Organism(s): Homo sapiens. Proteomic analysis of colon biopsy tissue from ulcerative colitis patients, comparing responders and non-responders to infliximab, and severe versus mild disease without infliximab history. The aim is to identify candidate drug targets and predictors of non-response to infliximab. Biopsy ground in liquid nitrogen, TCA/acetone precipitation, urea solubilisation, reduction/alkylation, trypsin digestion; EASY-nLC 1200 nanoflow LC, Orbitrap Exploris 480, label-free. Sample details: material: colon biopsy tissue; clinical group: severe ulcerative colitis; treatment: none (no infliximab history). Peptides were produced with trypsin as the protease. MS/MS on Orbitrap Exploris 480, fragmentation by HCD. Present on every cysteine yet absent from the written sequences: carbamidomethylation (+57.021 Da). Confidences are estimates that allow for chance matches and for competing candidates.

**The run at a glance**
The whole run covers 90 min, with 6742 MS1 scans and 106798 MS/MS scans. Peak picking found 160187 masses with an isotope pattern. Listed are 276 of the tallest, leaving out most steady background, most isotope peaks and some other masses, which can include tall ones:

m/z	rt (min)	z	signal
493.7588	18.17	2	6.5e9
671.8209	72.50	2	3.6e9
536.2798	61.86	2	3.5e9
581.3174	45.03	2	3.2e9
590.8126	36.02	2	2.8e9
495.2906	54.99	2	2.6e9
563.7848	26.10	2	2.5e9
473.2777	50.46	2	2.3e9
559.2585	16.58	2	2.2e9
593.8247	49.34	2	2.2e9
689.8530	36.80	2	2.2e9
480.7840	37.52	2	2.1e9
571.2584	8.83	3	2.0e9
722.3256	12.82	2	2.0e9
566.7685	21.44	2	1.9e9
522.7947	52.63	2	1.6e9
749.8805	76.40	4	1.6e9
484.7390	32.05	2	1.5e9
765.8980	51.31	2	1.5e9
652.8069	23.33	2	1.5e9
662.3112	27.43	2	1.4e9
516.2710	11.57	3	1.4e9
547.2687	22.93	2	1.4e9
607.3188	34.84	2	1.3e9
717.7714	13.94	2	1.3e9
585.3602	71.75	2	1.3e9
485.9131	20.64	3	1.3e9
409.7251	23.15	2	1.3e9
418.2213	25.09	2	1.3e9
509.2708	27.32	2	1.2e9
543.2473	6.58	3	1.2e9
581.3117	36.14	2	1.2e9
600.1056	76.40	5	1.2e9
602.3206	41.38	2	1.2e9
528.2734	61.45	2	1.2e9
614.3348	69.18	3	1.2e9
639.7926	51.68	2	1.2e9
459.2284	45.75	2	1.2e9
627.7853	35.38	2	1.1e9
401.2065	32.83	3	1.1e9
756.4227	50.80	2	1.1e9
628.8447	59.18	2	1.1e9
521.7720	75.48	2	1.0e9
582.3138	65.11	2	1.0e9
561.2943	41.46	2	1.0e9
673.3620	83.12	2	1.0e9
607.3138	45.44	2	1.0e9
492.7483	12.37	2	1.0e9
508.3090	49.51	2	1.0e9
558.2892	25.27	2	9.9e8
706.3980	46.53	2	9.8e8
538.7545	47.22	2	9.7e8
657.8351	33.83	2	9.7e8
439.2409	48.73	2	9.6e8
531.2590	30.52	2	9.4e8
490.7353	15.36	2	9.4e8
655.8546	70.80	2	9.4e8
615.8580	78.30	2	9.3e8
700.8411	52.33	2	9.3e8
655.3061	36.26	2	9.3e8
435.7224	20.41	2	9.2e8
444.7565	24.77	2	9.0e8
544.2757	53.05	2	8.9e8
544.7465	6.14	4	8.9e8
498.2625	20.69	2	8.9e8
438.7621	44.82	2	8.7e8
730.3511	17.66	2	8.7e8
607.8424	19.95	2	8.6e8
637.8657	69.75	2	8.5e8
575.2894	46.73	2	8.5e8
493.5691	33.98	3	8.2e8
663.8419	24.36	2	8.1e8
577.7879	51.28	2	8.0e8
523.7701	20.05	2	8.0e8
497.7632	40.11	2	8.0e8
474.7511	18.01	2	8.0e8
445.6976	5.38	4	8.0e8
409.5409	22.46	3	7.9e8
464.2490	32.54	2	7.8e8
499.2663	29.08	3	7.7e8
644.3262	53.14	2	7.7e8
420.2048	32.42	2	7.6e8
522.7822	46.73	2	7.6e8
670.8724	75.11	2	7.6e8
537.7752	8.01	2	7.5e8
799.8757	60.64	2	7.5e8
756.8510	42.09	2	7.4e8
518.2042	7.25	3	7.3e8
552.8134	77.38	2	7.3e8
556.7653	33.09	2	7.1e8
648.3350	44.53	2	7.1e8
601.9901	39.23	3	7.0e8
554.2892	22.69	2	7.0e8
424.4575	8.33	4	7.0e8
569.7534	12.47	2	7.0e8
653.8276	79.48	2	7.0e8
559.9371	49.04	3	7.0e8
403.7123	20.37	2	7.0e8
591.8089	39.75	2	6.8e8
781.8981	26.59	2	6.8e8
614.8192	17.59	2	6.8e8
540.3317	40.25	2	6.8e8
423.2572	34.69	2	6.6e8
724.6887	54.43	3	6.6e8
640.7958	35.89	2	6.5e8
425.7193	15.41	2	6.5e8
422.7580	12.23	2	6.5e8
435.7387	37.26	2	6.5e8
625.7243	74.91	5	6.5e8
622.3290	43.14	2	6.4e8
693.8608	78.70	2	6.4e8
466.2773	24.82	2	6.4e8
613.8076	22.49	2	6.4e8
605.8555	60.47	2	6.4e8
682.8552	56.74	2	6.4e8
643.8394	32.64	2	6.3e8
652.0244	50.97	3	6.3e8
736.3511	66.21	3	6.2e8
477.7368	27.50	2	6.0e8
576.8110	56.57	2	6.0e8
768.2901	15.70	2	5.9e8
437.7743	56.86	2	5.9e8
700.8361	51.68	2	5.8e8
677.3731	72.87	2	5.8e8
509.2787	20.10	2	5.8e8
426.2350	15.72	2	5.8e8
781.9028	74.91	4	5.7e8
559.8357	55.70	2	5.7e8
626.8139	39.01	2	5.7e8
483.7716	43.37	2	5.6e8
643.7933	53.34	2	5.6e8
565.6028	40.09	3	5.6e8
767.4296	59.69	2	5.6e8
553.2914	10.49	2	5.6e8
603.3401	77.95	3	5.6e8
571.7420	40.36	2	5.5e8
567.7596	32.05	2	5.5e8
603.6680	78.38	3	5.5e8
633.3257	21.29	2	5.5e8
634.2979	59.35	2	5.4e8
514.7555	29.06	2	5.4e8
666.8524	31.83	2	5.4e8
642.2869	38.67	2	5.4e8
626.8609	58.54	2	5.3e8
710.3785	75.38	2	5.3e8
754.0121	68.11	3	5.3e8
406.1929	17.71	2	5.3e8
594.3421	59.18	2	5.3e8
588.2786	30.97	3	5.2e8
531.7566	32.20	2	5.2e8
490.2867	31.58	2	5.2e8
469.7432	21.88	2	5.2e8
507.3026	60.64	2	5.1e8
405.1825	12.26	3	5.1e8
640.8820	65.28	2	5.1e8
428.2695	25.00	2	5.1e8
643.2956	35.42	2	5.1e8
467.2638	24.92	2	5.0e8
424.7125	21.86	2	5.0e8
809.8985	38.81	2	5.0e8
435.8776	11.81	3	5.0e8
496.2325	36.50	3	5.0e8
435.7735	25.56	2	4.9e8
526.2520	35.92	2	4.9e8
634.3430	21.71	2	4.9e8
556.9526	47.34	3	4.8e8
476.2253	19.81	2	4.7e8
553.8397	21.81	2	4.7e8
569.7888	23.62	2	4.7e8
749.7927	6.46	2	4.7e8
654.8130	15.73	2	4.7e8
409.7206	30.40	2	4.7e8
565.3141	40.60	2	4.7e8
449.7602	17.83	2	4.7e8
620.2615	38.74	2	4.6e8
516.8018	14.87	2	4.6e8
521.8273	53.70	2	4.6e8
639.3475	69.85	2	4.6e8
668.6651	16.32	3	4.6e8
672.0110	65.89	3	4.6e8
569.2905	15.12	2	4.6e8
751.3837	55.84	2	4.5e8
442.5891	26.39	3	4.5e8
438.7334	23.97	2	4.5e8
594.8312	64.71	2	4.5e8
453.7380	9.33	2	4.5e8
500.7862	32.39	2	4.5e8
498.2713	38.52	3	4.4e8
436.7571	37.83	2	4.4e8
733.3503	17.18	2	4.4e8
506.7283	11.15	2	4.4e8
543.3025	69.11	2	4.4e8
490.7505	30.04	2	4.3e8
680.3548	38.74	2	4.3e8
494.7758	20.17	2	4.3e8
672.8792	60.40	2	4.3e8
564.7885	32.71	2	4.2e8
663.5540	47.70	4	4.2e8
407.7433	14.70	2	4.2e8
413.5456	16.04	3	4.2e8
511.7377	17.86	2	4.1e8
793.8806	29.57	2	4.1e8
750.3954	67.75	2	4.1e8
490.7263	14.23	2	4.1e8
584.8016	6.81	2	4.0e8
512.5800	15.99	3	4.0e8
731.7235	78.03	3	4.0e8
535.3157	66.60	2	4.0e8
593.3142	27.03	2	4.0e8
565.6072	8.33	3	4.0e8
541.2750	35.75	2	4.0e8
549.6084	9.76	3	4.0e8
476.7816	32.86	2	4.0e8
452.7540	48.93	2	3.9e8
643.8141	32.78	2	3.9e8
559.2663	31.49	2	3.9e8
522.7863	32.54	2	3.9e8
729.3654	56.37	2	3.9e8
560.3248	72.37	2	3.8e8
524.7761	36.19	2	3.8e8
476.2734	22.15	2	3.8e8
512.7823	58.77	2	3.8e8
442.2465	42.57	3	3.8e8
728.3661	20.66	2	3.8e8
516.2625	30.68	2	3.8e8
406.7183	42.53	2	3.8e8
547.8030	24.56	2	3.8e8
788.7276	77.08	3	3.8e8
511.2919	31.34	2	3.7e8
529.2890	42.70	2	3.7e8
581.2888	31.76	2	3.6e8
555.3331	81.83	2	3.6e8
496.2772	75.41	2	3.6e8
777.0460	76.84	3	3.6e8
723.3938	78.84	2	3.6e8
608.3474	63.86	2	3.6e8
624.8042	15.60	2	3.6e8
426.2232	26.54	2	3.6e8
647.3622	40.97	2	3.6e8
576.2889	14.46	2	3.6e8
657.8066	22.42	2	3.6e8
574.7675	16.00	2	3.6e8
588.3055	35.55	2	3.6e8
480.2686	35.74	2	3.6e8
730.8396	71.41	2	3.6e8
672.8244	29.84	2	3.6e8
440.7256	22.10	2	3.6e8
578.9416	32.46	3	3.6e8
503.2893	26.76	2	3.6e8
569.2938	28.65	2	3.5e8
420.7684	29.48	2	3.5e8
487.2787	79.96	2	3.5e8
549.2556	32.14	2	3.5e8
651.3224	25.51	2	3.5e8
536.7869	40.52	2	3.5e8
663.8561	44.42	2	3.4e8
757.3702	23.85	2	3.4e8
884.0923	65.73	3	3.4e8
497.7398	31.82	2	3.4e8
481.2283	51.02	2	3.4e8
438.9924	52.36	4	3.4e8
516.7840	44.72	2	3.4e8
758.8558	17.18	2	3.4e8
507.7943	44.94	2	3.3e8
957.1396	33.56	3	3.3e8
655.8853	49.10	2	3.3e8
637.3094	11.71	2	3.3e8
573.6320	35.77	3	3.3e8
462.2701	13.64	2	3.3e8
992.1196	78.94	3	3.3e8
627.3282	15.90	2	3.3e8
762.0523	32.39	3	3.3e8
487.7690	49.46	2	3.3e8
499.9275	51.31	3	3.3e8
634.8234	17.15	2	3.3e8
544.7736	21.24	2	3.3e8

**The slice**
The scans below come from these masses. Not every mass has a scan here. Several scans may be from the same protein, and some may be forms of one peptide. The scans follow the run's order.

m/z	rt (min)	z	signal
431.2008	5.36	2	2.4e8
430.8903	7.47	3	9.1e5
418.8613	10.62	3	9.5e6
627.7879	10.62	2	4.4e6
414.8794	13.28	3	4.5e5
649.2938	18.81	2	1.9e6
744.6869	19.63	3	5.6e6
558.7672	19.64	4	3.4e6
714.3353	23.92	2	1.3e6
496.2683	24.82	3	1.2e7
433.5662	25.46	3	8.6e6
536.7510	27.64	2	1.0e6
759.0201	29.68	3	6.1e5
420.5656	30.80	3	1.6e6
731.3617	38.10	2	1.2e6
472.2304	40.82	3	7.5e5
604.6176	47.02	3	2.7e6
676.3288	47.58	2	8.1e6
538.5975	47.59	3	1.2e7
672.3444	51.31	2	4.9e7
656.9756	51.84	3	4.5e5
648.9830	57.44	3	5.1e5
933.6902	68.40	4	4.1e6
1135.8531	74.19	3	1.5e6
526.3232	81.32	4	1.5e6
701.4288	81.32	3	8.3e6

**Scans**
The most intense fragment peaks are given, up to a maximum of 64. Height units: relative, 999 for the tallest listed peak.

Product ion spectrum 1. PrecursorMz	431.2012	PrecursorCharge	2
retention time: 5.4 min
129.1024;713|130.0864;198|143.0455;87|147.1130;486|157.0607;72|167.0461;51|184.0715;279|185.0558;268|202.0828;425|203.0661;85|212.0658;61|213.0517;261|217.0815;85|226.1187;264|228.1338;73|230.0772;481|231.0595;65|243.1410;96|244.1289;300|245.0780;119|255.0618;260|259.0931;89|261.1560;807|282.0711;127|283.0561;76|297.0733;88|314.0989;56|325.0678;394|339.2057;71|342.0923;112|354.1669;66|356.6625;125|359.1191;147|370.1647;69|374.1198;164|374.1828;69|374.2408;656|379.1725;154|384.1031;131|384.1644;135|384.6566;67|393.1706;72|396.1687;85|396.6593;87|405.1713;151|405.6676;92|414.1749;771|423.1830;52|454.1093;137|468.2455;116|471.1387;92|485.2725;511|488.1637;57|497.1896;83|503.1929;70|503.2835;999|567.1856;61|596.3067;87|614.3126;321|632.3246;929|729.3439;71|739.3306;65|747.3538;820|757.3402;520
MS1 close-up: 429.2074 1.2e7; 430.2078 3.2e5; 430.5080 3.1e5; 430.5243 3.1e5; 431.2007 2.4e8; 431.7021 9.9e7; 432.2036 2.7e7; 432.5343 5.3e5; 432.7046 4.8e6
Sequence: NDEELNK
Confidence: 0.99
Next best: -
Peak annotations: {"129.1024": "y1-H2O+", "130.0864": "y1-NH3+", "147.1130": "y1+", "202.0828": "a2+", "212.0658": "b2-H2O+", "213.0517": "b2-NH3+", "217.0815": "int(DE-CO)", "228.1338": "int(LN)", "230.0772": "b2+", "243.1410": "y4-H2O++", "244.1289": "y2-NH3+", "245.0780": "int(DE)", "259.0931": "int(EE)", "261.1560": "y2+", "342.0923": "b3-NH3+", "359.1191": "b3+", "374.1198": "int(DEE)", "374.1828": "y6++", "374.2408": "y3+", "471.1387": "b4-NH3+", "485.2725": "y4-H2O+", "488.1637": "b4+", "503.2835": "y4+", "614.3126": "y5-H2O+", "632.3246": "y5+", "729.3439": "y6-H2O+", "747.3538": "y6+"}

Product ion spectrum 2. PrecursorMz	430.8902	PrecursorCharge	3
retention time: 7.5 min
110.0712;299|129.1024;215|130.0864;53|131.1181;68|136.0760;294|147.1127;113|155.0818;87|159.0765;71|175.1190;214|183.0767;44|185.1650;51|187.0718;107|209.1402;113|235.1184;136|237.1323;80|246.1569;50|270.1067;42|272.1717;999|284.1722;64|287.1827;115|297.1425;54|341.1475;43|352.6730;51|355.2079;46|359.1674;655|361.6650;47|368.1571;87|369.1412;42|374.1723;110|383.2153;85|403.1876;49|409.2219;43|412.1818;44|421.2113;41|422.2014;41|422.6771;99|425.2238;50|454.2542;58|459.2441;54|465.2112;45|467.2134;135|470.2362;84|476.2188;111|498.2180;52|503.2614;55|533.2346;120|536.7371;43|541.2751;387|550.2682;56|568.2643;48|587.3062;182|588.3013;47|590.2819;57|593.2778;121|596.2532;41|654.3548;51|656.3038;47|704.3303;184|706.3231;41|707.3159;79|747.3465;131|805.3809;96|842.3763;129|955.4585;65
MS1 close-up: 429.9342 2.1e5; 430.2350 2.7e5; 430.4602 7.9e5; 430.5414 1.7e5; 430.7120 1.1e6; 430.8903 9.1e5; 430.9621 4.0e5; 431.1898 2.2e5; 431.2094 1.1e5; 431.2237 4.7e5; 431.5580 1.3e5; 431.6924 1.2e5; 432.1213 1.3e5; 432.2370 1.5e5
Sequence: HVVLGEDSAHAR
Confidence: 0.99
Next best: -
Peak annotations: {"110.0712": "Imm-H", "175.1190": "y1+", "209.1402": "a2+", "237.1323": "b2+", "246.1569": "y2+", "383.2153": "y3+", "454.2542": "y4+", "541.2751": "y5+", "656.3038": "y6+", "842.3763": "y8+", "955.4585": "y9+"}

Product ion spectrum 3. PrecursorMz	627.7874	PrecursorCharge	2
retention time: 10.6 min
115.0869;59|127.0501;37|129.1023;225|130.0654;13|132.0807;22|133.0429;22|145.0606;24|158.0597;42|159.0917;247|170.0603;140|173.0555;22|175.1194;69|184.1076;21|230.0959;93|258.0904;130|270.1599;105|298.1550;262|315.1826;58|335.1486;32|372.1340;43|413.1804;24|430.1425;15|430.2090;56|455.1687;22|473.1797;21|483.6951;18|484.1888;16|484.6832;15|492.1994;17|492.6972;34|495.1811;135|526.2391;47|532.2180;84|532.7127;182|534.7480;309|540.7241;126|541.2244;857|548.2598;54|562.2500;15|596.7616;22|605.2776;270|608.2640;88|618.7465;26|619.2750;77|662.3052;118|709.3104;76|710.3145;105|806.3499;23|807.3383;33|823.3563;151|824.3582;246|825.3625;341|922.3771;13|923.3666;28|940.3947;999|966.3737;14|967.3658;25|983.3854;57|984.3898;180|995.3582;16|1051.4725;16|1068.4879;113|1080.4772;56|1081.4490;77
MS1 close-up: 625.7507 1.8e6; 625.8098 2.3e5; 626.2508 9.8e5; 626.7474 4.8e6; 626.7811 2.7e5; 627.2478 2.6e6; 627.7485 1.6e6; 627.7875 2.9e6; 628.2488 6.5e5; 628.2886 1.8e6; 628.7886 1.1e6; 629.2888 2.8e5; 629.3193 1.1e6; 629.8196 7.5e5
Sequence: WKDYNCNVR
Confidence: 0.99
Next best: -
Peak annotations: {"133.0429": "Imm-C(cam)", "159.0917": "Imm-W", "175.1194": "y1+", "298.1550": "b2-NH3+", "315.1826": "b2+", "413.1804": "y6++", "430.2090": "b3+", "526.2391": "y8-NH3++", "532.2180": "b8-NH3++", "534.7480": "y8++", "540.7241": "b8++", "548.2598": "y4+", "619.2750": "precursor-NH3++", "662.3052": "y5+", "825.3625": "y6+", "922.3771": "y7-H2O+", "923.3666": "y7-NH3+", "940.3947": "y7+", "1051.4725": "y8-NH3+", "1068.4879": "y8+"}
Likely also present: GDPCNTICCR [z=2] - b2+ 173.0555, y2+ 335.1486, b4+ 430.1425, y3+ 495.1811, y4+ 608.2640, y5+ 709.3104, y6+ 823.3563, y7+ 983.3854

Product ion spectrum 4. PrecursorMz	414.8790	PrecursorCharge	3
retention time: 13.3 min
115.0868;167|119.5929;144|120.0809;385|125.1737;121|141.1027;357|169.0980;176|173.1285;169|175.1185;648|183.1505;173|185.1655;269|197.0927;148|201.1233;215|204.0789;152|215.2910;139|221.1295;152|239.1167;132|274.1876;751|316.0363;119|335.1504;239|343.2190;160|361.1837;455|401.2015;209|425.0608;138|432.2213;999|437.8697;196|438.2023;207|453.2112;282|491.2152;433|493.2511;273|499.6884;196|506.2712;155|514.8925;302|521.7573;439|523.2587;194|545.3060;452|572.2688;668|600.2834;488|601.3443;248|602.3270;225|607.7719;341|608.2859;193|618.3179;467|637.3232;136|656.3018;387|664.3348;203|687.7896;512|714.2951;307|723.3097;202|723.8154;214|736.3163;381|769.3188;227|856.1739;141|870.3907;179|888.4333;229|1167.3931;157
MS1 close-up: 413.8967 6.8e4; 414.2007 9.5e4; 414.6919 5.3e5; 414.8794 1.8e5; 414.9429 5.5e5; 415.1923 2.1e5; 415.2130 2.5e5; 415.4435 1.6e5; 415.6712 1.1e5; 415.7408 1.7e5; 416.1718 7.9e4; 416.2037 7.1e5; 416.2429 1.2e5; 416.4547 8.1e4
Sequence: VTGPSHFQDVR
Confidence: 0.99
Next best: -
Peak annotations: {"120.0809": "Imm-F", "173.1285": "a2+", "175.1185": "y1+", "201.1233": "b2+", "274.1876": "y2+", "401.2015": "y6++", "493.2511": "y8++", "521.7573": "y9++", "664.3348": "y5+", "888.4333": "y7+"}

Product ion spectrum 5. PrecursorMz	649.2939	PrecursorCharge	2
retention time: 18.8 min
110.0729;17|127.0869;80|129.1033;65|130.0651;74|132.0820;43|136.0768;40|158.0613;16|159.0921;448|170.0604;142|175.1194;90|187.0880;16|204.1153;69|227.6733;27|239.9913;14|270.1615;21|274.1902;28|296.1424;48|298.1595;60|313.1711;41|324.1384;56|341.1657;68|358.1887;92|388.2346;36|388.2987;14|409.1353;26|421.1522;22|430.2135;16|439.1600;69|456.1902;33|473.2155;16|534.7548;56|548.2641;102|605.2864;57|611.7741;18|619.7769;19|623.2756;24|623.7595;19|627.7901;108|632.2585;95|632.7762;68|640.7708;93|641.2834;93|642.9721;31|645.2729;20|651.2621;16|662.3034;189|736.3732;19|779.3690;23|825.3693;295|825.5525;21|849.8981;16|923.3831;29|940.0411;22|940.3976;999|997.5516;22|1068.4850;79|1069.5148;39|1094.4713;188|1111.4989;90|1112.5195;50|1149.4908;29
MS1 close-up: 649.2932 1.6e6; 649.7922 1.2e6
Relative to scan 3, the neutral mass is about 43.01 Da heavier. Shared peaks include that scan's y1+, y4+, y5+, y6+ and y7+. Shifted by that mass: that scan's b2+ to 358.1887, b3+ to 473.2155, y8+ to 1111.4989.
Sequence: WK[+43.0058]DYNCNVR
Confidence: 0.90
Next best: -
Peak annotations: {"136.0768": "Imm-Y", "159.0921": "Imm-W", "175.1194": "y1+", "274.1902": "y2+", "341.1657": "b2-NH3+", "358.1887": "b2+", "388.2346": "y3+", "456.1902": "b3-NH3+", "473.2155": "b3+", "548.2641": "y4+", "662.3034": "y5+", "825.3693": "y6+", "940.3976": "y7+", "1094.4713": "y8-NH3+", "1111.4989": "y8+"}

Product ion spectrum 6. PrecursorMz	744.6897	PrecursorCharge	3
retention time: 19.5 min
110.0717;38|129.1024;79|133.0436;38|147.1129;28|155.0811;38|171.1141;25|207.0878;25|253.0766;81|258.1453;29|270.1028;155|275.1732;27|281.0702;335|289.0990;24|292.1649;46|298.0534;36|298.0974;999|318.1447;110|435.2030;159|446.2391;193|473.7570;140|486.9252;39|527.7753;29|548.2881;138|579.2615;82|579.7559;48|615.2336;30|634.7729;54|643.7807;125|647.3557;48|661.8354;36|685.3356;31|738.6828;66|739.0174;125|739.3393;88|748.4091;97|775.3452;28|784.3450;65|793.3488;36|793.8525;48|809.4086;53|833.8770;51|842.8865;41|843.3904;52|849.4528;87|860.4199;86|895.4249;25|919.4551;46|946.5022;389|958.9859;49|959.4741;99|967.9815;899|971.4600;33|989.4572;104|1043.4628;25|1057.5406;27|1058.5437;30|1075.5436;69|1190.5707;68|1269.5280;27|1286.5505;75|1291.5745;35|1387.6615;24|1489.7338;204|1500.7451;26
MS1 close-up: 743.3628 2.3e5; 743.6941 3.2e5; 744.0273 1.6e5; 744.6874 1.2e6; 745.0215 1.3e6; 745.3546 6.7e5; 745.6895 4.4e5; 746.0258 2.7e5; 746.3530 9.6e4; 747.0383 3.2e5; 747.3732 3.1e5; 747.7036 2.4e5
Sequence: CHPGYKPTTDEPTTVICQK
Confidence: 0.99
Next best: -
Peak annotations: {"110.0717": "Imm-H", "129.1024": "y1-H2O+", "133.0436": "a1+", "147.1129": "y1+", "155.0811": "int(PG)", "258.1453": "y2-NH3+", "270.1028": "a2+", "275.1732": "y2+", "289.0990": "int(CQ)", "292.1649": "int(YK)", "298.0974": "b2+", "318.1447": "int(PGY)", "435.2030": "y3+", "446.2391": "int(PGYK)", "473.7570": "y8++", "548.2881": "y4+", "579.2615": "b10++", "615.2336": "b5+", "634.7729": "b11-H2O++", "643.7807": "b11++", "647.3557": "y5+", "738.6828": "precursor-H2O+++", "739.0174": "precursor-NH3+++", "748.4091": "y6+", "784.3450": "b14-H2O++", "793.3488": "b14++", "793.8525": "b14++ iso1", "809.4086": "y14++", "833.8770": "b15-H2O++", "842.8865": "b15++", "843.3904": "b15++ iso1", "849.4528": "y7+", "919.4551": "y16++", "946.5022": "y8+", "958.9859": "y17-H2O++", "959.4741": "y17-NH3++", "967.9815": "y17++", "1043.4628": "b18++", "1057.5406": "y9-H2O+", "1058.5437": "y9-H2O+ iso1", "1075.5436": "y9+", "1190.5707": "y10+", "1269.5280": "b11-NH3+", "1286.5505": "b11+", "1489.7338": "y13+"}

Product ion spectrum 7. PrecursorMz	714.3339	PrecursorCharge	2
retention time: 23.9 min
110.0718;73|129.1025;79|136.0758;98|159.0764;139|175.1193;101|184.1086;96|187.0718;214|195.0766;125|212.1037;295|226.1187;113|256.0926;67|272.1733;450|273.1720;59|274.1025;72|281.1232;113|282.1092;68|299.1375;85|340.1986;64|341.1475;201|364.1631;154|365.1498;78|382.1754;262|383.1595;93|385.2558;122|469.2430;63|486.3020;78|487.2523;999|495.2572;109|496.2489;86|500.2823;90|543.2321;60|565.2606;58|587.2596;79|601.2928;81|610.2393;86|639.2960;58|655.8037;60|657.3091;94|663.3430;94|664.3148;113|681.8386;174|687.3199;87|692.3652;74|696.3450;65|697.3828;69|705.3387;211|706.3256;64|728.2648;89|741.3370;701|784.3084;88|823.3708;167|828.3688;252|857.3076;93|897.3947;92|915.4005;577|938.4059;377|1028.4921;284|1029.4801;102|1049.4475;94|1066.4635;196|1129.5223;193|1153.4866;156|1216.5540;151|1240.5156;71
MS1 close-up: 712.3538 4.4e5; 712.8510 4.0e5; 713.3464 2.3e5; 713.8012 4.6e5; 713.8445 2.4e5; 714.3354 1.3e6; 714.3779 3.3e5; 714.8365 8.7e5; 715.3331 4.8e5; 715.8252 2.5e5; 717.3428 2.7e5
Sequence: NPSTISSPGHCASL
Confidence: 0.99
Next best: -
Peak annotations: {"110.0718": "Imm-H", "159.0764": "int(AS)", "184.1086": "a2+", "195.0766": "b2-NH3+", "212.1037": "b2+", "281.1232": "b3-H2O+", "282.1092": "b3-NH3+", "299.1375": "b3+", "382.1754": "b4-H2O+", "383.1595": "b4-NH3+", "495.2572": "b5-H2O+", "496.2489": "b5-NH3+", "565.2606": "y11++", "587.2596": "y5+", "610.2393": "int(PGHCAS)", "657.3091": "y13++", "687.3199": "b7+", "705.3387": "precursor-H2O++", "741.3370": "y7+", "828.3688": "y8+", "897.3947": "y9-H2O+", "915.4005": "y9+", "1028.4921": "y10+", "1129.5223": "y11+", "1216.5540": "y12+"}

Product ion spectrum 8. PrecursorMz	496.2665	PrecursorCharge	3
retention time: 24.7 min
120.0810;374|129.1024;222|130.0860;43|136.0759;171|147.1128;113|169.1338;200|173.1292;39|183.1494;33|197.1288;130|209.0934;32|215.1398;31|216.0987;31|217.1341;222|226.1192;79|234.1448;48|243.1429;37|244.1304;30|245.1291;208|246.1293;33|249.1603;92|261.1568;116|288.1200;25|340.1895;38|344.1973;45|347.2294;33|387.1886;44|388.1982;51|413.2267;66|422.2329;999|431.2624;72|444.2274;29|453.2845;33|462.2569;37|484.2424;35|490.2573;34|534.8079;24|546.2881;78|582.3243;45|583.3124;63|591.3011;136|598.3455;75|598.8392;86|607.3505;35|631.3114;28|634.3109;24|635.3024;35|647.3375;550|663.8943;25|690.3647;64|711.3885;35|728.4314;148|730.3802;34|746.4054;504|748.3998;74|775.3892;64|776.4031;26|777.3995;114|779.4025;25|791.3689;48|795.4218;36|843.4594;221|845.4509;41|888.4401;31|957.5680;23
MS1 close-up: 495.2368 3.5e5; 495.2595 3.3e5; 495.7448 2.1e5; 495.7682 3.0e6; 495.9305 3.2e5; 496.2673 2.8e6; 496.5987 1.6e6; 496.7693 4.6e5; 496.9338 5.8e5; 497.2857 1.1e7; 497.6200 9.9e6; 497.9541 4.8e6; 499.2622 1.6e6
Sequence: NKPLEQSVEDLSK
Confidence: 0.90
Next best: -
Peak annotations: {"129.1024": "y1-H2O+", "130.0860": "y1-NH3+", "147.1128": "y1+", "226.1192": "b2-NH3+", "234.1448": "y2+", "243.1429": "b2+", "347.2294": "y3+", "444.2274": "y8-H2O++", "453.2845": "b4+", "462.2569": "y4+", "490.2573": "precursor-H2O+++", "582.3243": "b5+", "591.3011": "y5+", "690.3647": "y6+", "777.3995": "y7+", "779.4025": "b7-H2O+", "888.4401": "y8-NH3+"}
Likely also present: FPVTDAVNK [z=2] - b2+ 245.1291, y2+ 261.1568, b3+ 344.1973, y4+ 431.2624, y5+ 546.2881, b6+ 631.3114, y6+ 647.3375, b7+ 730.3802, y7+ 746.4054, y8+ 843.4594

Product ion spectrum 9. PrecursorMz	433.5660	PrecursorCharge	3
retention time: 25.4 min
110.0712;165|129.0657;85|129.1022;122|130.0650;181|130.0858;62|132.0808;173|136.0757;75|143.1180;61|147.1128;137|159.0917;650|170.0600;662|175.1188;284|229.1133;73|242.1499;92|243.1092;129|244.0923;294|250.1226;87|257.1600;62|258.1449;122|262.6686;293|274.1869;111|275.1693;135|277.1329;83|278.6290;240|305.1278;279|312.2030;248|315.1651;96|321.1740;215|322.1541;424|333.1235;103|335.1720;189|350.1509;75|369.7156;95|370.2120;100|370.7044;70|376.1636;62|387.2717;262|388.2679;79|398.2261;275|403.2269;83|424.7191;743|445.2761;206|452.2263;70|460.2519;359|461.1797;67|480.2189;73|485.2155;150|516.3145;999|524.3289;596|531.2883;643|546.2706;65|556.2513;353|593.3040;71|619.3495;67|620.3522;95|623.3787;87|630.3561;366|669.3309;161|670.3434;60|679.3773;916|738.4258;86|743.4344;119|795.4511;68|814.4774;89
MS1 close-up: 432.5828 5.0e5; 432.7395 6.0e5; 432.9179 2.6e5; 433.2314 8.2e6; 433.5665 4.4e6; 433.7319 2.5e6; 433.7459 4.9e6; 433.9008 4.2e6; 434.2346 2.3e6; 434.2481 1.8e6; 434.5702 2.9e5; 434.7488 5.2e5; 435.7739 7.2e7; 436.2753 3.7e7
Sequence: PYSHALVAGIDR
Confidence: 0.99
Next best: -
Peak annotations: {"110.0712": "Imm-H", "136.0757": "Imm-Y", "175.1188": "y1+", "242.1499": "int(AGI)", "243.1092": "b4++", "278.6290": "b5++", "335.1720": "b6++", "403.2269": "y3+", "460.2519": "y4+", "485.2155": "b4+", "531.2883": "y5+", "556.2513": "b5+", "630.3561": "y6+", "669.3309": "b6+", "743.4344": "y7+", "814.4774": "y8+"}

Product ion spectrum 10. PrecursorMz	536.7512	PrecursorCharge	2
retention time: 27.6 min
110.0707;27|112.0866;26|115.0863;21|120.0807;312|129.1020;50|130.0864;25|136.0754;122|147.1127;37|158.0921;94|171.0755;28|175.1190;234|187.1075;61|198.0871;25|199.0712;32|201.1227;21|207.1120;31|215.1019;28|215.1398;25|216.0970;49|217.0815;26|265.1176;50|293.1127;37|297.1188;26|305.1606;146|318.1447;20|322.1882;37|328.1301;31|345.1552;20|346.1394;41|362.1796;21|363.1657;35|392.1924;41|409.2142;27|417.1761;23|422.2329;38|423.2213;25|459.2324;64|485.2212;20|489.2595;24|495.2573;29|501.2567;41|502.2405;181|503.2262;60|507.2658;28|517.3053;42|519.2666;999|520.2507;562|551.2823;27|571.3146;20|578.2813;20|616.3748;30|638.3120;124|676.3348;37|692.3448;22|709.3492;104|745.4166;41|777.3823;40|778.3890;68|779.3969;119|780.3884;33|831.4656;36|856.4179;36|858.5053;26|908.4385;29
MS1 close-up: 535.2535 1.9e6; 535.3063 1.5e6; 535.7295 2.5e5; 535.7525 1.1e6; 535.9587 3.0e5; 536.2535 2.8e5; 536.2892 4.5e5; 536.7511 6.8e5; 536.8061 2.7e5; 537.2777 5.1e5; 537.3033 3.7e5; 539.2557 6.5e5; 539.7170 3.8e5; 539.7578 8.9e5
Sequence: ESFASEFQK
Confidence: 0.99
Next best: -
Peak annotations: {"120.0807": "Imm-F", "129.1020": "y1-H2O+", "130.0864": "y1-NH3+", "147.1127": "y1+", "199.0712": "b2-H2O+", "217.0815": "b2+", "346.1394": "b3-H2O+", "417.1761": "b4-H2O+", "551.2823": "y4+", "638.3120": "y5+", "709.3492": "y6+", "856.4179": "y7+"}

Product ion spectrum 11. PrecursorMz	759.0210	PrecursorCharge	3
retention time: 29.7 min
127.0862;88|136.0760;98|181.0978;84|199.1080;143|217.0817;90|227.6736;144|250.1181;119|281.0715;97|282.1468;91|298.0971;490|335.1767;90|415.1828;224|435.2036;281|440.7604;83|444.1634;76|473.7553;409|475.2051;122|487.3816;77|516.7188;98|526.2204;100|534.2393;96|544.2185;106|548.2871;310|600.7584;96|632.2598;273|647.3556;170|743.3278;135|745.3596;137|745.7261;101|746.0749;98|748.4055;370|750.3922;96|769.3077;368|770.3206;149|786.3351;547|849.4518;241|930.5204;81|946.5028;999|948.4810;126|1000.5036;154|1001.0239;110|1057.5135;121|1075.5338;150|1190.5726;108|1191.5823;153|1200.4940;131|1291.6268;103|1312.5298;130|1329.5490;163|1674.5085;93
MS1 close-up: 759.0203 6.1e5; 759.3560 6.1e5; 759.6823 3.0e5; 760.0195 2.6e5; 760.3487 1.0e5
Against scan 6, this peptide measures about 42.99 Da heavier. The peaks in common include scan 6's y3+, y4+, y5+, y6+, y7+, y8+, y8++ and y10+. Shifted by that mass, divided by the ion's charge: that scan's b10++ to 600.7584, b11+ to 1329.5490.
Sequence: CHPGYK[+43.0058]PTTDEPTTVICQK
Confidence: 0.90
Next best: -
Peak annotations: {"136.0760": "Imm-Y", "181.0978": "int(PT-H2O)", "199.1080": "int(PT)", "217.0817": "int(TD)", "298.0971": "b2+", "415.1828": "int(PTTD)", "435.2036": "y3+", "473.7553": "y8++", "534.2393": "b9-H2O++", "548.2871": "y4+", "600.7584": "b10++", "647.3556": "y5+", "745.3596": "y13++", "748.4055": "y6+", "769.3077": "b6-NH3+", "786.3351": "b6+", "849.4518": "y7+", "946.5028": "y8+", "1190.5726": "y10+", "1191.5823": "y10+ iso1", "1291.6268": "y11+", "1312.5298": "b11-NH3+", "1329.5490": "b11+"}

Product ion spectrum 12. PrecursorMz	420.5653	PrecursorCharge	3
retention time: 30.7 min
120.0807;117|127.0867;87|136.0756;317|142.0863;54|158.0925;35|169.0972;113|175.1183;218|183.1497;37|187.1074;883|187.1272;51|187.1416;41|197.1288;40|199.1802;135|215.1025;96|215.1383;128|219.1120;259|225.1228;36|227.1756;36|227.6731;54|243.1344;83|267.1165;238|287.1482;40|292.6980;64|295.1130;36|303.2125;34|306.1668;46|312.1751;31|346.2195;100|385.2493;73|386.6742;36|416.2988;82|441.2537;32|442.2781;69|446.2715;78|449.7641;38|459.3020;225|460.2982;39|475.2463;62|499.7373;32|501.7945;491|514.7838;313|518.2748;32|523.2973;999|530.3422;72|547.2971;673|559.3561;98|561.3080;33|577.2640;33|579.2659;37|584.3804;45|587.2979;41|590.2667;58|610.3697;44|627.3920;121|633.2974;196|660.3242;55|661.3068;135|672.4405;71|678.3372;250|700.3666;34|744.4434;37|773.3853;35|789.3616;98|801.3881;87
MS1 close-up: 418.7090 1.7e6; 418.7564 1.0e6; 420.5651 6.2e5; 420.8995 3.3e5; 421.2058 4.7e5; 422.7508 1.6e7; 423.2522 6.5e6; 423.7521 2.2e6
Sequence: DVFRDPALK[+43.0058]R
Confidence: 0.90
Next best: -
Peak annotations: {"120.0807": "Imm-F", "158.0925": "y1-NH3+", "169.0972": "int(PA)", "175.1183": "y1+", "187.1074": "a2+", "215.1025": "b2+", "346.2195": "y2+", "441.2537": "y7-NH3++", "442.2781": "y3-NH3+", "449.7641": "y7++", "459.3020": "y3+", "514.7838": "y8-NH3++", "518.2748": "b4+", "523.2973": "y8++", "530.3422": "y4+", "610.3697": "y5-NH3+", "627.3920": "y5+", "633.2974": "b5+", "801.3881": "b7+"}

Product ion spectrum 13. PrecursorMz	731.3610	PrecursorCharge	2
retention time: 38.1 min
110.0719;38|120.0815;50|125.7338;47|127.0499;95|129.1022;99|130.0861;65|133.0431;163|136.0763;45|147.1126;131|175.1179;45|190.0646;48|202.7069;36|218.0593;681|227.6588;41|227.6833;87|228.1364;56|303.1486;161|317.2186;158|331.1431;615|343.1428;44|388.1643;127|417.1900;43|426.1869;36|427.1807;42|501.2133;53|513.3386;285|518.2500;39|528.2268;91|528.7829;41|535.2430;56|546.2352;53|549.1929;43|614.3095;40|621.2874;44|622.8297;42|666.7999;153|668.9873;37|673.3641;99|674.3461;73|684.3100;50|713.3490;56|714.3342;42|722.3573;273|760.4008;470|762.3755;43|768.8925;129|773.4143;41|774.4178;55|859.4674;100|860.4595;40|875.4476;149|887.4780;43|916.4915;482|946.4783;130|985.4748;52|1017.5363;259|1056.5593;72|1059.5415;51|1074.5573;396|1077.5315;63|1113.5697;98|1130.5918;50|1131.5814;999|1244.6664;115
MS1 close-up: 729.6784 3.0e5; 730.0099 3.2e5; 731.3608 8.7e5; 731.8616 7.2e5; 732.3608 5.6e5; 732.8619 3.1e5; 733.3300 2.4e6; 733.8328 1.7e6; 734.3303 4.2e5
Sequence: CGLGGTGVSCPVGIK
Confidence: 0.99
Next best: -
Peak annotations: {"129.1022": "y1-H2O+", "130.0861": "y1-NH3+", "133.0431": "a1+", "147.1126": "y1+", "190.0646": "a2+", "218.0593": "b2+", "303.1486": "a3+", "317.2186": "y3+", "331.1431": "b3+", "388.1643": "b4+", "513.3386": "y5+", "528.2268": "b6-H2O+", "528.7829": "y11-H2O++", "546.2352": "b6+", "622.8297": "y13++", "673.3641": "y6+", "684.3100": "b8-H2O+", "722.3573": "precursor-H2O++", "760.4008": "y7+", "859.4674": "y8+", "916.4915": "y9+", "1017.5363": "y10+", "1074.5573": "y11+", "1113.5697": "y12-H2O+", "1131.5814": "y12+", "1244.6664": "y13+"}

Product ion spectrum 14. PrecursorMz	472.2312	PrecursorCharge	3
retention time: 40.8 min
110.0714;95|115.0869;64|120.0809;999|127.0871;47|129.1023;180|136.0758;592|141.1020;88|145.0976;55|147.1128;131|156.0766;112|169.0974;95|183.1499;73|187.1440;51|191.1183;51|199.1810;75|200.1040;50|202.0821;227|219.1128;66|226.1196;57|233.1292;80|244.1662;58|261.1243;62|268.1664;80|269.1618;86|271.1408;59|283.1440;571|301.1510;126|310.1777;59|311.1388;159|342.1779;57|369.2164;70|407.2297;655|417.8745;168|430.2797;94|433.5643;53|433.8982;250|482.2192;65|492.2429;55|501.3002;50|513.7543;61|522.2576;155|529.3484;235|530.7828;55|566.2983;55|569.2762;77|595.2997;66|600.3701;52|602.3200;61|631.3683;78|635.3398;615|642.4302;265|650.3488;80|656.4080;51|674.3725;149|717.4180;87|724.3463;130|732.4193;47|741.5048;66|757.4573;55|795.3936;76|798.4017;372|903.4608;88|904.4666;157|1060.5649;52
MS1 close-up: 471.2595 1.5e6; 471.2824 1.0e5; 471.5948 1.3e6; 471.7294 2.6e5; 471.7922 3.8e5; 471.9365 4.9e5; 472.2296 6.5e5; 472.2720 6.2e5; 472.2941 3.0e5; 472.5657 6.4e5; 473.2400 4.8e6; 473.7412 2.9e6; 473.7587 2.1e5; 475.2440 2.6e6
Sequence: no peptide assigned

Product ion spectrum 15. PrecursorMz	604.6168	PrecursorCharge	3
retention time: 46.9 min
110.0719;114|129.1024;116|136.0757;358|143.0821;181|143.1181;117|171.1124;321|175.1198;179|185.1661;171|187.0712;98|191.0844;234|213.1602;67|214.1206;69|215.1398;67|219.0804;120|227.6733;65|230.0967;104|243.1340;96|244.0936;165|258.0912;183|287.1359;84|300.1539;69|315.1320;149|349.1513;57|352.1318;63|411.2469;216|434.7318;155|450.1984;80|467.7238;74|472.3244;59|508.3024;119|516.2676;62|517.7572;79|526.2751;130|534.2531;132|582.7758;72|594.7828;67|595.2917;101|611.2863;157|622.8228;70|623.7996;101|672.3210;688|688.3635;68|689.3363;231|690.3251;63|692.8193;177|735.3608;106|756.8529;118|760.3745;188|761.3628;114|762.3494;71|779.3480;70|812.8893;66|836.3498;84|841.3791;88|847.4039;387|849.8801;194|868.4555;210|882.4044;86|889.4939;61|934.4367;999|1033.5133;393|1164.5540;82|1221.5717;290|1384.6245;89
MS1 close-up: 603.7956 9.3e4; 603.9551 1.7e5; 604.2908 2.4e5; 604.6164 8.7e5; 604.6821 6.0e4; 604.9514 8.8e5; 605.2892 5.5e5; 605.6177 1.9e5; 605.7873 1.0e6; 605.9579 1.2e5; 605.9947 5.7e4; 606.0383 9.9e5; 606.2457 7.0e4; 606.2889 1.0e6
Sequence: IGEGAYGMVSSAYDHVR
Confidence: 0.99
Next best: -
Peak annotations: {"110.0719": "Imm-H", "136.0757": "Imm-Y", "143.1181": "a2+", "171.1124": "b2+", "175.1198": "y1+", "187.0712": "int(GE)", "244.0936": "int(GEG)", "300.1539": "b3+", "315.1320": "int(GEGA)", "349.1513": "int(GAYG)", "352.1318": "int(YGM)", "411.2469": "y3+", "467.7238": "y8++", "526.2751": "y4+", "582.7758": "y10++", "611.2863": "y11++", "672.3210": "y5-NH3+", "689.3363": "y5+", "692.8193": "y12++", "756.8529": "y14++", "760.3745": "y6+", "779.3480": "b8+", "841.3791": "y16-NH3++", "847.4039": "y7+", "849.8801": "y16++", "934.4367": "y8+", "1033.5133": "y9+", "1164.5540": "y10+", "1221.5717": "y11+", "1384.6245": "y12+"}

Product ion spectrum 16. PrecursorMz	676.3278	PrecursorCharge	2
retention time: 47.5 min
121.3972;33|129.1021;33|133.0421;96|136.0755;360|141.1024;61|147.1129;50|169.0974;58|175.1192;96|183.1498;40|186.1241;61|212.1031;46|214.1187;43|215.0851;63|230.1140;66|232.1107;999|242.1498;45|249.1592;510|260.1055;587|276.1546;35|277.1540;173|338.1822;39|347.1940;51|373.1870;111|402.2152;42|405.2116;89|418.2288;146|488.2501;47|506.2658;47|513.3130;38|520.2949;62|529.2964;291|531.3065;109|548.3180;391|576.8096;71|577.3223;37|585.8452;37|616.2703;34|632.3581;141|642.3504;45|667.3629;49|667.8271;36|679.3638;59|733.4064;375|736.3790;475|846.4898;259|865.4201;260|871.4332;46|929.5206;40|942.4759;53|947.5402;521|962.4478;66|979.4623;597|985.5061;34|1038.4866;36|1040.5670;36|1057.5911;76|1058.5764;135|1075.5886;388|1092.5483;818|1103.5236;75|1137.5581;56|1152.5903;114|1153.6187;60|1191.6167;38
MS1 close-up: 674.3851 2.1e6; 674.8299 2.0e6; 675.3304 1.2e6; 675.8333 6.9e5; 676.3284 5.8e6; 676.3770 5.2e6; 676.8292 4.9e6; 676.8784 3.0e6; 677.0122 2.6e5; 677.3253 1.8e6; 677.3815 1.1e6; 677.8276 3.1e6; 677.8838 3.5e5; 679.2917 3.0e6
Sequence: CVLNEGMPIYR
Confidence: 0.99
Next best: -
Peak annotations: {"133.0421": "a1+", "136.0755": "Imm-Y", "175.1192": "y1+", "232.1107": "a2+", "249.1592": "int(IY-CO)", "260.1055": "b2+", "277.1540": "int(IY)", "338.1822": "y2+", "373.1870": "b3+", "548.3180": "y4+", "616.2703": "b5+", "679.3638": "y5+", "736.3790": "y6+", "865.4201": "y7+", "962.4478": "y8-NH3+", "979.4623": "y8+", "1092.5483": "y9+", "1191.6167": "y10+"}

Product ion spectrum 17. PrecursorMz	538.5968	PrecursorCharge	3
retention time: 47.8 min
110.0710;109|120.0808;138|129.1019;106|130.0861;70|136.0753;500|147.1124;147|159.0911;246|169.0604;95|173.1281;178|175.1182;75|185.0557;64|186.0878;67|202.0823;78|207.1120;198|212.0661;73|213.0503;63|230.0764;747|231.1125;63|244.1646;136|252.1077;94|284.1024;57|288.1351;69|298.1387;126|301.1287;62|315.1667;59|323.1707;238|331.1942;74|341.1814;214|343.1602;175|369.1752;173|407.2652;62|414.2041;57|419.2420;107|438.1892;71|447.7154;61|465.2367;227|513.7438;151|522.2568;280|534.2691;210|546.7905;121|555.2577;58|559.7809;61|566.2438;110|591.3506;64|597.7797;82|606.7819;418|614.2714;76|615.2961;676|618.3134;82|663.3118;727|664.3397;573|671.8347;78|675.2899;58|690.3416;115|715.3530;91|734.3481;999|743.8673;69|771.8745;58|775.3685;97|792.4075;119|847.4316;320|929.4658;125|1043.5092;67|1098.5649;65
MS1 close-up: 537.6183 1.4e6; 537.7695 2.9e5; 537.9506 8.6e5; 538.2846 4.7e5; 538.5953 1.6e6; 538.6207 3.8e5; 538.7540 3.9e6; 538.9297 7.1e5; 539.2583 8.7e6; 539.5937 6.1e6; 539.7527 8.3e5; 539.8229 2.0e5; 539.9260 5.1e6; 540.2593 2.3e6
Sequence: AYGSHCYALFLSPK
Confidence: 0.99
Next best: -
Peak annotations: {"110.0710": "Imm-H", "120.0808": "Imm-F", "129.1019": "y1-H2O+", "130.0861": "y1-NH3+", "136.0753": "Imm-Y", "147.1124": "y1+", "207.1120": "a2+", "244.1646": "y2+", "331.1942": "y3+", "591.3506": "y5+", "618.3134": "y10++", "690.3416": "y12++", "734.3481": "b13++", "771.8745": "y13++", "1098.5649": "y9+"}
Likely also present: DNLAEDIMR [z=2] - y1+ 175.1182, b2+ 230.0764, b3+ 343.1602, y3+ 419.2420, y4+ 534.2691, y5+ 663.3118, y7+ 847.4316

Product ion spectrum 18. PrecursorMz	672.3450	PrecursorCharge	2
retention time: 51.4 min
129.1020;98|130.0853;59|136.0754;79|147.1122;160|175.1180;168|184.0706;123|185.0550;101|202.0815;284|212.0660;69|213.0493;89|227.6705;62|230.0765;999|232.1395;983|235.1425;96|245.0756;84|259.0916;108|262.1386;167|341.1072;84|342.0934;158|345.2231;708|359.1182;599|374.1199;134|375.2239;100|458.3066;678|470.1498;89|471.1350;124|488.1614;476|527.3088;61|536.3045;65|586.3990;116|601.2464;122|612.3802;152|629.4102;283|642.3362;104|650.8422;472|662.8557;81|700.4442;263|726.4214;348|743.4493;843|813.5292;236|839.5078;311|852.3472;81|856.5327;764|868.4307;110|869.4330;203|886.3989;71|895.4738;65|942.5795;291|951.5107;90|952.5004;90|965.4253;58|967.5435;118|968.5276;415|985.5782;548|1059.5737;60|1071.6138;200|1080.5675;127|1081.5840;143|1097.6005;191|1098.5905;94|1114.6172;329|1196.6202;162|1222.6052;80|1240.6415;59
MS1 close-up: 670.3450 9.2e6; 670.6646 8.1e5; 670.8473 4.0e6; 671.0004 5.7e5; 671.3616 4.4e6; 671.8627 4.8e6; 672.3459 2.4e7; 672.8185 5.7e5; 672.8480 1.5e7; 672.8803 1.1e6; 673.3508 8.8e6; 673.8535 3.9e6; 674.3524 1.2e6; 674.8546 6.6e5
Against scan 1, the neutral mass is about 482.29 Da heavier. Shared peaks include scan 1's b2+, b3+ and b4+. Moved by the same mass: that scan's y1+ to 629.4102 (y5+ here), y2+ to 743.4493 (y6+ here), y3+ to 856.5327 (y7+ here), y4+ to 985.5782 (y8+ here), y5+ to 1114.6172 (y9+ here).
Sequence: NDEELNK[+43.0058]LLGR
Confidence: 0.90
Next best: -
Peak annotations: {"175.1180": "y1+", "202.0815": "a2+", "212.0660": "b2-H2O+", "213.0493": "b2-NH3+", "230.0765": "b2+", "232.1395": "y2+", "245.0756": "int(DE)", "259.0916": "int(EE)", "341.1072": "b3-H2O+", "342.0934": "b3-NH3+", "345.2231": "y3+", "359.1182": "b3+", "374.1199": "int(DEE)", "458.3066": "y4+", "470.1498": "b4-H2O+", "471.1350": "b4-NH3+", "488.1614": "b4+", "601.2464": "b5+", "612.3802": "y5-NH3+", "629.4102": "y5+", "726.4214": "y6-NH3+", "743.4493": "y6+", "839.5078": "y7-NH3+", "856.5327": "y7+", "985.5782": "y8+", "1097.6005": "y9-NH3+", "1114.6172": "y9+"}

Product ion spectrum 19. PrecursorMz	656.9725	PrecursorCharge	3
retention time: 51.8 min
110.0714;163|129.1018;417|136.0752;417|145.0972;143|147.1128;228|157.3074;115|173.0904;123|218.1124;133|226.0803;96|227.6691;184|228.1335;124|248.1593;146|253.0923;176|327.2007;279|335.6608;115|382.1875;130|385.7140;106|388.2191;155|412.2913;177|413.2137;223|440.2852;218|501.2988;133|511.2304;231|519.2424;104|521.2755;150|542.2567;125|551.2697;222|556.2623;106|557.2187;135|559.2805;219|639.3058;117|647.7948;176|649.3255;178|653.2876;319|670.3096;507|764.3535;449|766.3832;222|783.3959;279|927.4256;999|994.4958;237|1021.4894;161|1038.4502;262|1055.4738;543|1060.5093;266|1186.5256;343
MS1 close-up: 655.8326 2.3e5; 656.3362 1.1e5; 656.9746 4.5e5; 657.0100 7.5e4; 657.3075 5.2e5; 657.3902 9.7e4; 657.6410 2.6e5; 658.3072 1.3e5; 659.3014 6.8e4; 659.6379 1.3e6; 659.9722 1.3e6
Sequence: INEANQLMQYDQCLTK
Confidence: 0.99
Next best: -
Peak annotations: {"129.1018": "y1-H2O+", "136.0752": "Imm-Y", "147.1128": "y1+", "228.1335": "b2+", "248.1593": "y2+", "519.2424": "y8-H2O++", "521.2755": "y4+", "542.2567": "b5+", "649.3255": "y5+", "653.2876": "b6-NH3+", "670.3096": "b6+", "764.3535": "y6+", "766.3832": "b7-NH3+", "783.3959": "b7+", "927.4256": "y7+", "1038.4502": "y8-NH3+", "1055.4738": "y8+", "1186.5256": "y9+"}

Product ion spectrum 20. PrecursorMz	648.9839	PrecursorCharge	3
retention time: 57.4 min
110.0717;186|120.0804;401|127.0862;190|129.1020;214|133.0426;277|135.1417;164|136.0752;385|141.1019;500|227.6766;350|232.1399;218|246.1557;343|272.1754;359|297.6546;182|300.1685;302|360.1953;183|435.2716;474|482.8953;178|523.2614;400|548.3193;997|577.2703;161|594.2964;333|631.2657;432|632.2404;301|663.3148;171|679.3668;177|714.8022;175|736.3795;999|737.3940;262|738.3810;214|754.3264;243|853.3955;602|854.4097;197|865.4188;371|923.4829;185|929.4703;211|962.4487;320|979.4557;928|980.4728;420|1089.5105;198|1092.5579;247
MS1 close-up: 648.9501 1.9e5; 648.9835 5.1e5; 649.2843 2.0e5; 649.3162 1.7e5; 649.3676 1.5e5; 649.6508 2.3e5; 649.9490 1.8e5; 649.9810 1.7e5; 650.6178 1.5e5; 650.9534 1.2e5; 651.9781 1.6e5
Relative to scan 16, the neutral mass is about 593.29 Da heavier. Shared peaks include that scan's y4+, y5+, y6+, y7+, y8+ and y9+. Shifted by that mass: scan 16's b2+ to 853.3955 (b7+ here).
Sequence: HGDIK[+43.0058]CVLNEGMPIYR
Confidence: 0.90
Next best: -
Peak annotations: {"110.0717": "Imm-H", "133.0426": "Imm-C(cam)", "136.0752": "Imm-Y", "297.6546": "b5++", "548.3193": "y4+", "577.2703": "b5-NH3+", "594.2964": "b5+", "679.3668": "y5+", "736.3795": "y6+", "754.3264": "b6+", "853.3955": "b7+", "865.4188": "y7+", "962.4487": "y8-NH3+", "979.4557": "y8+", "1092.5579": "y9+"}

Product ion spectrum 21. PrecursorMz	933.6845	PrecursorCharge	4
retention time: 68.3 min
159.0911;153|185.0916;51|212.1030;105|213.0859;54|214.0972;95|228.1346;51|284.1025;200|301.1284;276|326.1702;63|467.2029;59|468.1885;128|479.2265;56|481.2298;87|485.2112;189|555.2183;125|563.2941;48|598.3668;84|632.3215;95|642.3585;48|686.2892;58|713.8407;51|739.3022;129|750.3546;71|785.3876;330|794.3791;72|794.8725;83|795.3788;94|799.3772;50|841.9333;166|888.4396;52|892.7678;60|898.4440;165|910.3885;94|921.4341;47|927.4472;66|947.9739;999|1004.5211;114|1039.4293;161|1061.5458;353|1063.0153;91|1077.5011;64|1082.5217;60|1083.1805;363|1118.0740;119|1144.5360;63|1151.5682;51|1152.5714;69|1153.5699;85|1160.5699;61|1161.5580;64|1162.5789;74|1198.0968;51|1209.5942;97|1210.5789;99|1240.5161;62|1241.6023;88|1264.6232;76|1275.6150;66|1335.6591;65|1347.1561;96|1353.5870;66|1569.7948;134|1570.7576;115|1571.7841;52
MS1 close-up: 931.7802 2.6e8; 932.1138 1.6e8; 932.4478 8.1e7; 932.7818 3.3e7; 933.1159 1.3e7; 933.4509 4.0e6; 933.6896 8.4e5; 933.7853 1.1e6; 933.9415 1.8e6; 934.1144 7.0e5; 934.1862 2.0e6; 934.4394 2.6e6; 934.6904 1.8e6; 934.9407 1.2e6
Sequence: WNPSPPACEPNSCINLPDIPHASWETYPRPTK
Confidence: 0.99
Next best: -
Peak annotations: {"159.0911": "Imm-W", "185.0916": "int(PS)", "212.1030": "int(NP)", "213.0859": "int(PD)", "228.1346": "int(IN)", "284.1025": "b2-NH3+", "301.1284": "b2+", "326.1702": "int(LPD)", "467.2029": "b4-H2O+", "468.1885": "b4-NH3+", "485.2112": "b4+", "555.2183": "int(PPACE)", "598.3668": "y5+", "632.3215": "y16+++", "686.2892": "int(PNSCIN)", "750.3546": "b7+", "785.3876": "y13++", "841.9333": "y14++", "898.4440": "y23+++", "910.3885": "b8+", "947.9739": "y16++", "1004.5211": "y17++", "1039.4293": "b9+", "1061.5458": "y18++", "1083.1805": "y28+++", "1118.0740": "y19++", "1144.5360": "y30+++", "1160.5699": "y9-NH3+", "1198.0968": "y20++", "1241.6023": "y21++", "1264.6232": "y10+", "1335.6591": "y11+", "1347.1561": "y23++", "1569.7948": "y13+"}

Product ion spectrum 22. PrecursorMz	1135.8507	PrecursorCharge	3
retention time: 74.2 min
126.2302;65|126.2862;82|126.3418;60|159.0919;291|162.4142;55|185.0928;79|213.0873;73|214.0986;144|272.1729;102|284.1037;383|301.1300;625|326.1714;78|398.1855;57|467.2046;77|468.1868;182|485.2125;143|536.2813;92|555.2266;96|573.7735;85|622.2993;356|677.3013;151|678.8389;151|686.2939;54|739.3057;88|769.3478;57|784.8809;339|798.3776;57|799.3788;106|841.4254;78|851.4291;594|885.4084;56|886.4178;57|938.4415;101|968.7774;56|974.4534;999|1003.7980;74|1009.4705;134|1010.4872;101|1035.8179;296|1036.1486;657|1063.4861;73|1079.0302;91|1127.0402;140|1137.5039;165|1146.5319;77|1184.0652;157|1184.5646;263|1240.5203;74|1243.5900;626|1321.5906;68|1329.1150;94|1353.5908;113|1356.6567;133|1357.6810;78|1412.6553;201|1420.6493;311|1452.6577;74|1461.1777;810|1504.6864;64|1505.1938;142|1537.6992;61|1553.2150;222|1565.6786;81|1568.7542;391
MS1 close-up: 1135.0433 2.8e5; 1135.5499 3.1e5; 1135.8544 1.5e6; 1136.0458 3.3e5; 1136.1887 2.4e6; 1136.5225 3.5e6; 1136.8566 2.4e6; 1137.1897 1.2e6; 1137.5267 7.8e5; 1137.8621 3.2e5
Compared with scan 21, this peptide measures about 326.18 Da lighter. Shared peaks include that scan's b2+ and b4+. Shifted by that mass, divided by the ion's charge: that scan's y10+ to 938.4415 (y7+ here), y11+ to 1009.4705 (y8+ here), y13+ to 1243.5900 (y10+ here), y13++ to 622.2993 (y10++ here), y14++ to 678.8389 (y11++ here).
Sequence: WNPSPPACEPNSCINLPDIPHASWETYPR
Confidence: 0.99
Next best: -
Peak annotations: {"159.0919": "Imm-W", "185.0928": "int(PS)", "213.0873": "int(PD)", "272.1729": "y2+", "284.1037": "b2-NH3+", "301.1300": "b2+", "326.1714": "int(LPD)", "398.1855": "b3+", "467.2046": "b4-H2O+", "468.1868": "b4-NH3+", "485.2125": "b4+", "536.2813": "y4+", "555.2266": "int(PPACE)", "573.7735": "y9++", "622.2993": "y10++", "678.8389": "y11++", "686.2939": "int(PNSCIN)", "784.8809": "y13++", "841.4254": "y14++", "938.4415": "y7+", "1009.4705": "y8+", "1035.8179": "y27+++", "1036.1486": "y27+++ iso1", "1127.0402": "y19-NH3++", "1146.5319": "y9+", "1184.0652": "y20++", "1184.5646": "y20++ iso1", "1243.5900": "y10+", "1356.6567": "y11+", "1412.6553": "y24++", "1452.6577": "y25-NH3++", "1461.1777": "y25++", "1504.6864": "y26++", "1505.1938": "y26++ iso1", "1553.2150": "y27++", "1568.7542": "y13+"}

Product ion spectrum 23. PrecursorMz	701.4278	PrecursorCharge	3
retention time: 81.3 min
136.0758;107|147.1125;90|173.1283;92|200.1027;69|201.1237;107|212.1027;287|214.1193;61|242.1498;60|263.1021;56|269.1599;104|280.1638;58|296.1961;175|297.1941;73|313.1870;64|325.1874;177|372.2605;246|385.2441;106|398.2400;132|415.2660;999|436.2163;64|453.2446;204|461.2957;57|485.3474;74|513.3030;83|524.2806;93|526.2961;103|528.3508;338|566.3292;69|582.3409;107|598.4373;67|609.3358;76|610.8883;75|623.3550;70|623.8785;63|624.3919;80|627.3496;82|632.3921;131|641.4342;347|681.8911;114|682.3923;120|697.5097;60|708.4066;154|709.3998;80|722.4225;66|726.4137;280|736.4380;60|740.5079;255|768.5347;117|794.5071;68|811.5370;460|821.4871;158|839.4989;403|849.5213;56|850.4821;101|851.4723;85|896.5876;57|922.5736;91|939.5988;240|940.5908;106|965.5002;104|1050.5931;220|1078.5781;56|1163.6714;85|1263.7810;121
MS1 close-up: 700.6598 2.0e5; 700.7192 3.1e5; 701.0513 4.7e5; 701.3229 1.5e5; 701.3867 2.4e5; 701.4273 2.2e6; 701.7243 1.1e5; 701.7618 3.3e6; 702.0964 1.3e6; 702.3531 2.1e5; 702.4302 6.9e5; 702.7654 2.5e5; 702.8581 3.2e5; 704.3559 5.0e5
Sequence: VTIAQGGVLPNIQAVLLPK[+43.0058]K
Confidence: 0.90
Next best: -
Peak annotations: {"147.1125": "y1+", "173.1283": "a2+", "200.1027": "int(AQ)", "201.1237": "b2+", "212.1027": "int(PN)", "214.1193": "int(GGV)", "242.1498": "int(IQ)", "269.1599": "int(PK[+43.0058])", "296.1961": "b3-H2O+", "313.1870": "int(IAQ)", "325.1874": "int(LPN)", "385.2441": "b4+", "398.2400": "y3-NH3+", "415.2660": "y3+", "453.2446": "int(PNIQ)", "513.3030": "b5+", "524.2806": "int(PNIQA)", "528.3508": "y4+", "609.3358": "b7-H2O+", "623.3550": "int(PNIQAV)", "623.8785": "y11-NH3++", "627.3496": "b7+", "632.3921": "y11++", "641.4342": "y5+", "708.4066": "b8-H2O+", "726.4137": "b8+", "740.5079": "y6+", "794.5071": "y7-NH3+", "811.5370": "y7+", "821.4871": "b9-H2O+", "839.4989": "b9+", "922.5736": "y8-NH3+", "939.5988": "y8+", "1050.5931": "b11+", "1163.6714": "b12+", "1263.7810": "y11+"}

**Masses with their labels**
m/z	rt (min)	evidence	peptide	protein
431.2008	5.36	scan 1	NDEELNK	H2AC4 (or a close relative)
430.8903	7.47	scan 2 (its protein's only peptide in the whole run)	HVVLGEDSAHAR	SH2D2A (rests on one peptide)
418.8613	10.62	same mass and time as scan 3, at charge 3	WKDYNCNVR	REG3A
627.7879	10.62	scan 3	WKDYNCNVR	REG3A
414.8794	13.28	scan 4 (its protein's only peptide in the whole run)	VTGPSHFQDVR	NDOR1 (rests on one peptide)
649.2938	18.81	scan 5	WK[+43.0058]DYNCNVR	REG3A
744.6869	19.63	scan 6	CHPGYKPTTDEPTTVICQK	C4BPA
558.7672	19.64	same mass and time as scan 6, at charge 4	CHPGYKPTTDEPTTVICQK	C4BPA
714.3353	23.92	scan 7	NPSTISSPGHCASL	REG3A
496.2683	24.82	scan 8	NKPLEQSVEDLSK	FMNL1
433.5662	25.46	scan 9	PYSHALVAGIDR	RPL27
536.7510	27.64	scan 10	ESFASEFQK	DTX3L
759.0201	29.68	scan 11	CHPGYK[+43.0058]PTTDEPTTVICQK	C4BPA
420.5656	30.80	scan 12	DVFRDPALK[+43.0058]R	RPL27
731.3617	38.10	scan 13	CGLGGTGVSCPVGIK	MSRA
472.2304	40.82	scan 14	no label	-
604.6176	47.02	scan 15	IGEGAYGMVSSAYDHVR	MAPK3
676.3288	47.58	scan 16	CVLNEGMPIYR	DNAJA1
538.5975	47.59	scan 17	AYGSHCYALFLSPK	REG3A
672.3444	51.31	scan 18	NDEELNK[+43.0058]LLGR	H2AC4 (or a close relative)
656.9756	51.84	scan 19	INEANQLMQYDQCLTK	GALNT7
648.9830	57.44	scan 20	HGDIK[+43.0058]CVLNEGMPIYR	DNAJA1
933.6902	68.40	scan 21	WNPSPPACEPNSCINLPDIPHASWETYPRPTK	C4BPA
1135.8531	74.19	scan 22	WNPSPPACEPNSCINLPDIPHASWETYPR	C4BPA
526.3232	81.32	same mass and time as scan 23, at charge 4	VTIAQGGVLPNIQAVLLPK[+43.0058]K	H2AC4 (or a close relative)
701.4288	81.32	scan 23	VTIAQGGVLPNIQAVLLPK[+43.0058]K	H2AC4 (or a close relative)

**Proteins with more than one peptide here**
- Scans 1, 18 and 23: 3 peptides of Histone H2A type 1-B/E (H2AC4, P04908). These scans cover residues 90-120 of its 130 residues. Each could also come from a close relative.
- Scans 3, 5, 7 and 17: 3 peptides of Regenerating islet-derived protein 3-alpha (REG3A, Q06141). These scans cover residues 46-59, 136-149 and 158-166 of its 175 residues.
- Scans 6, 11, 21 and 22: 3 peptides of C4b-binding protein alpha chain (C4BPA, P04003). These scans cover residues 287-318 and 332-350 of its 597 residues.
- Scans 9 and 12: 2 peptides of Large ribosomal subunit protein eL27 (RPL27, P61353). These scans cover residues 37-48 and 99-108 of its 136 residues.
- Scans 16 and 20: 2 peptides of DnaJ homolog subfamily A member 1 (DNAJA1, P31689). These scans cover residues 297-312 of its 397 residues.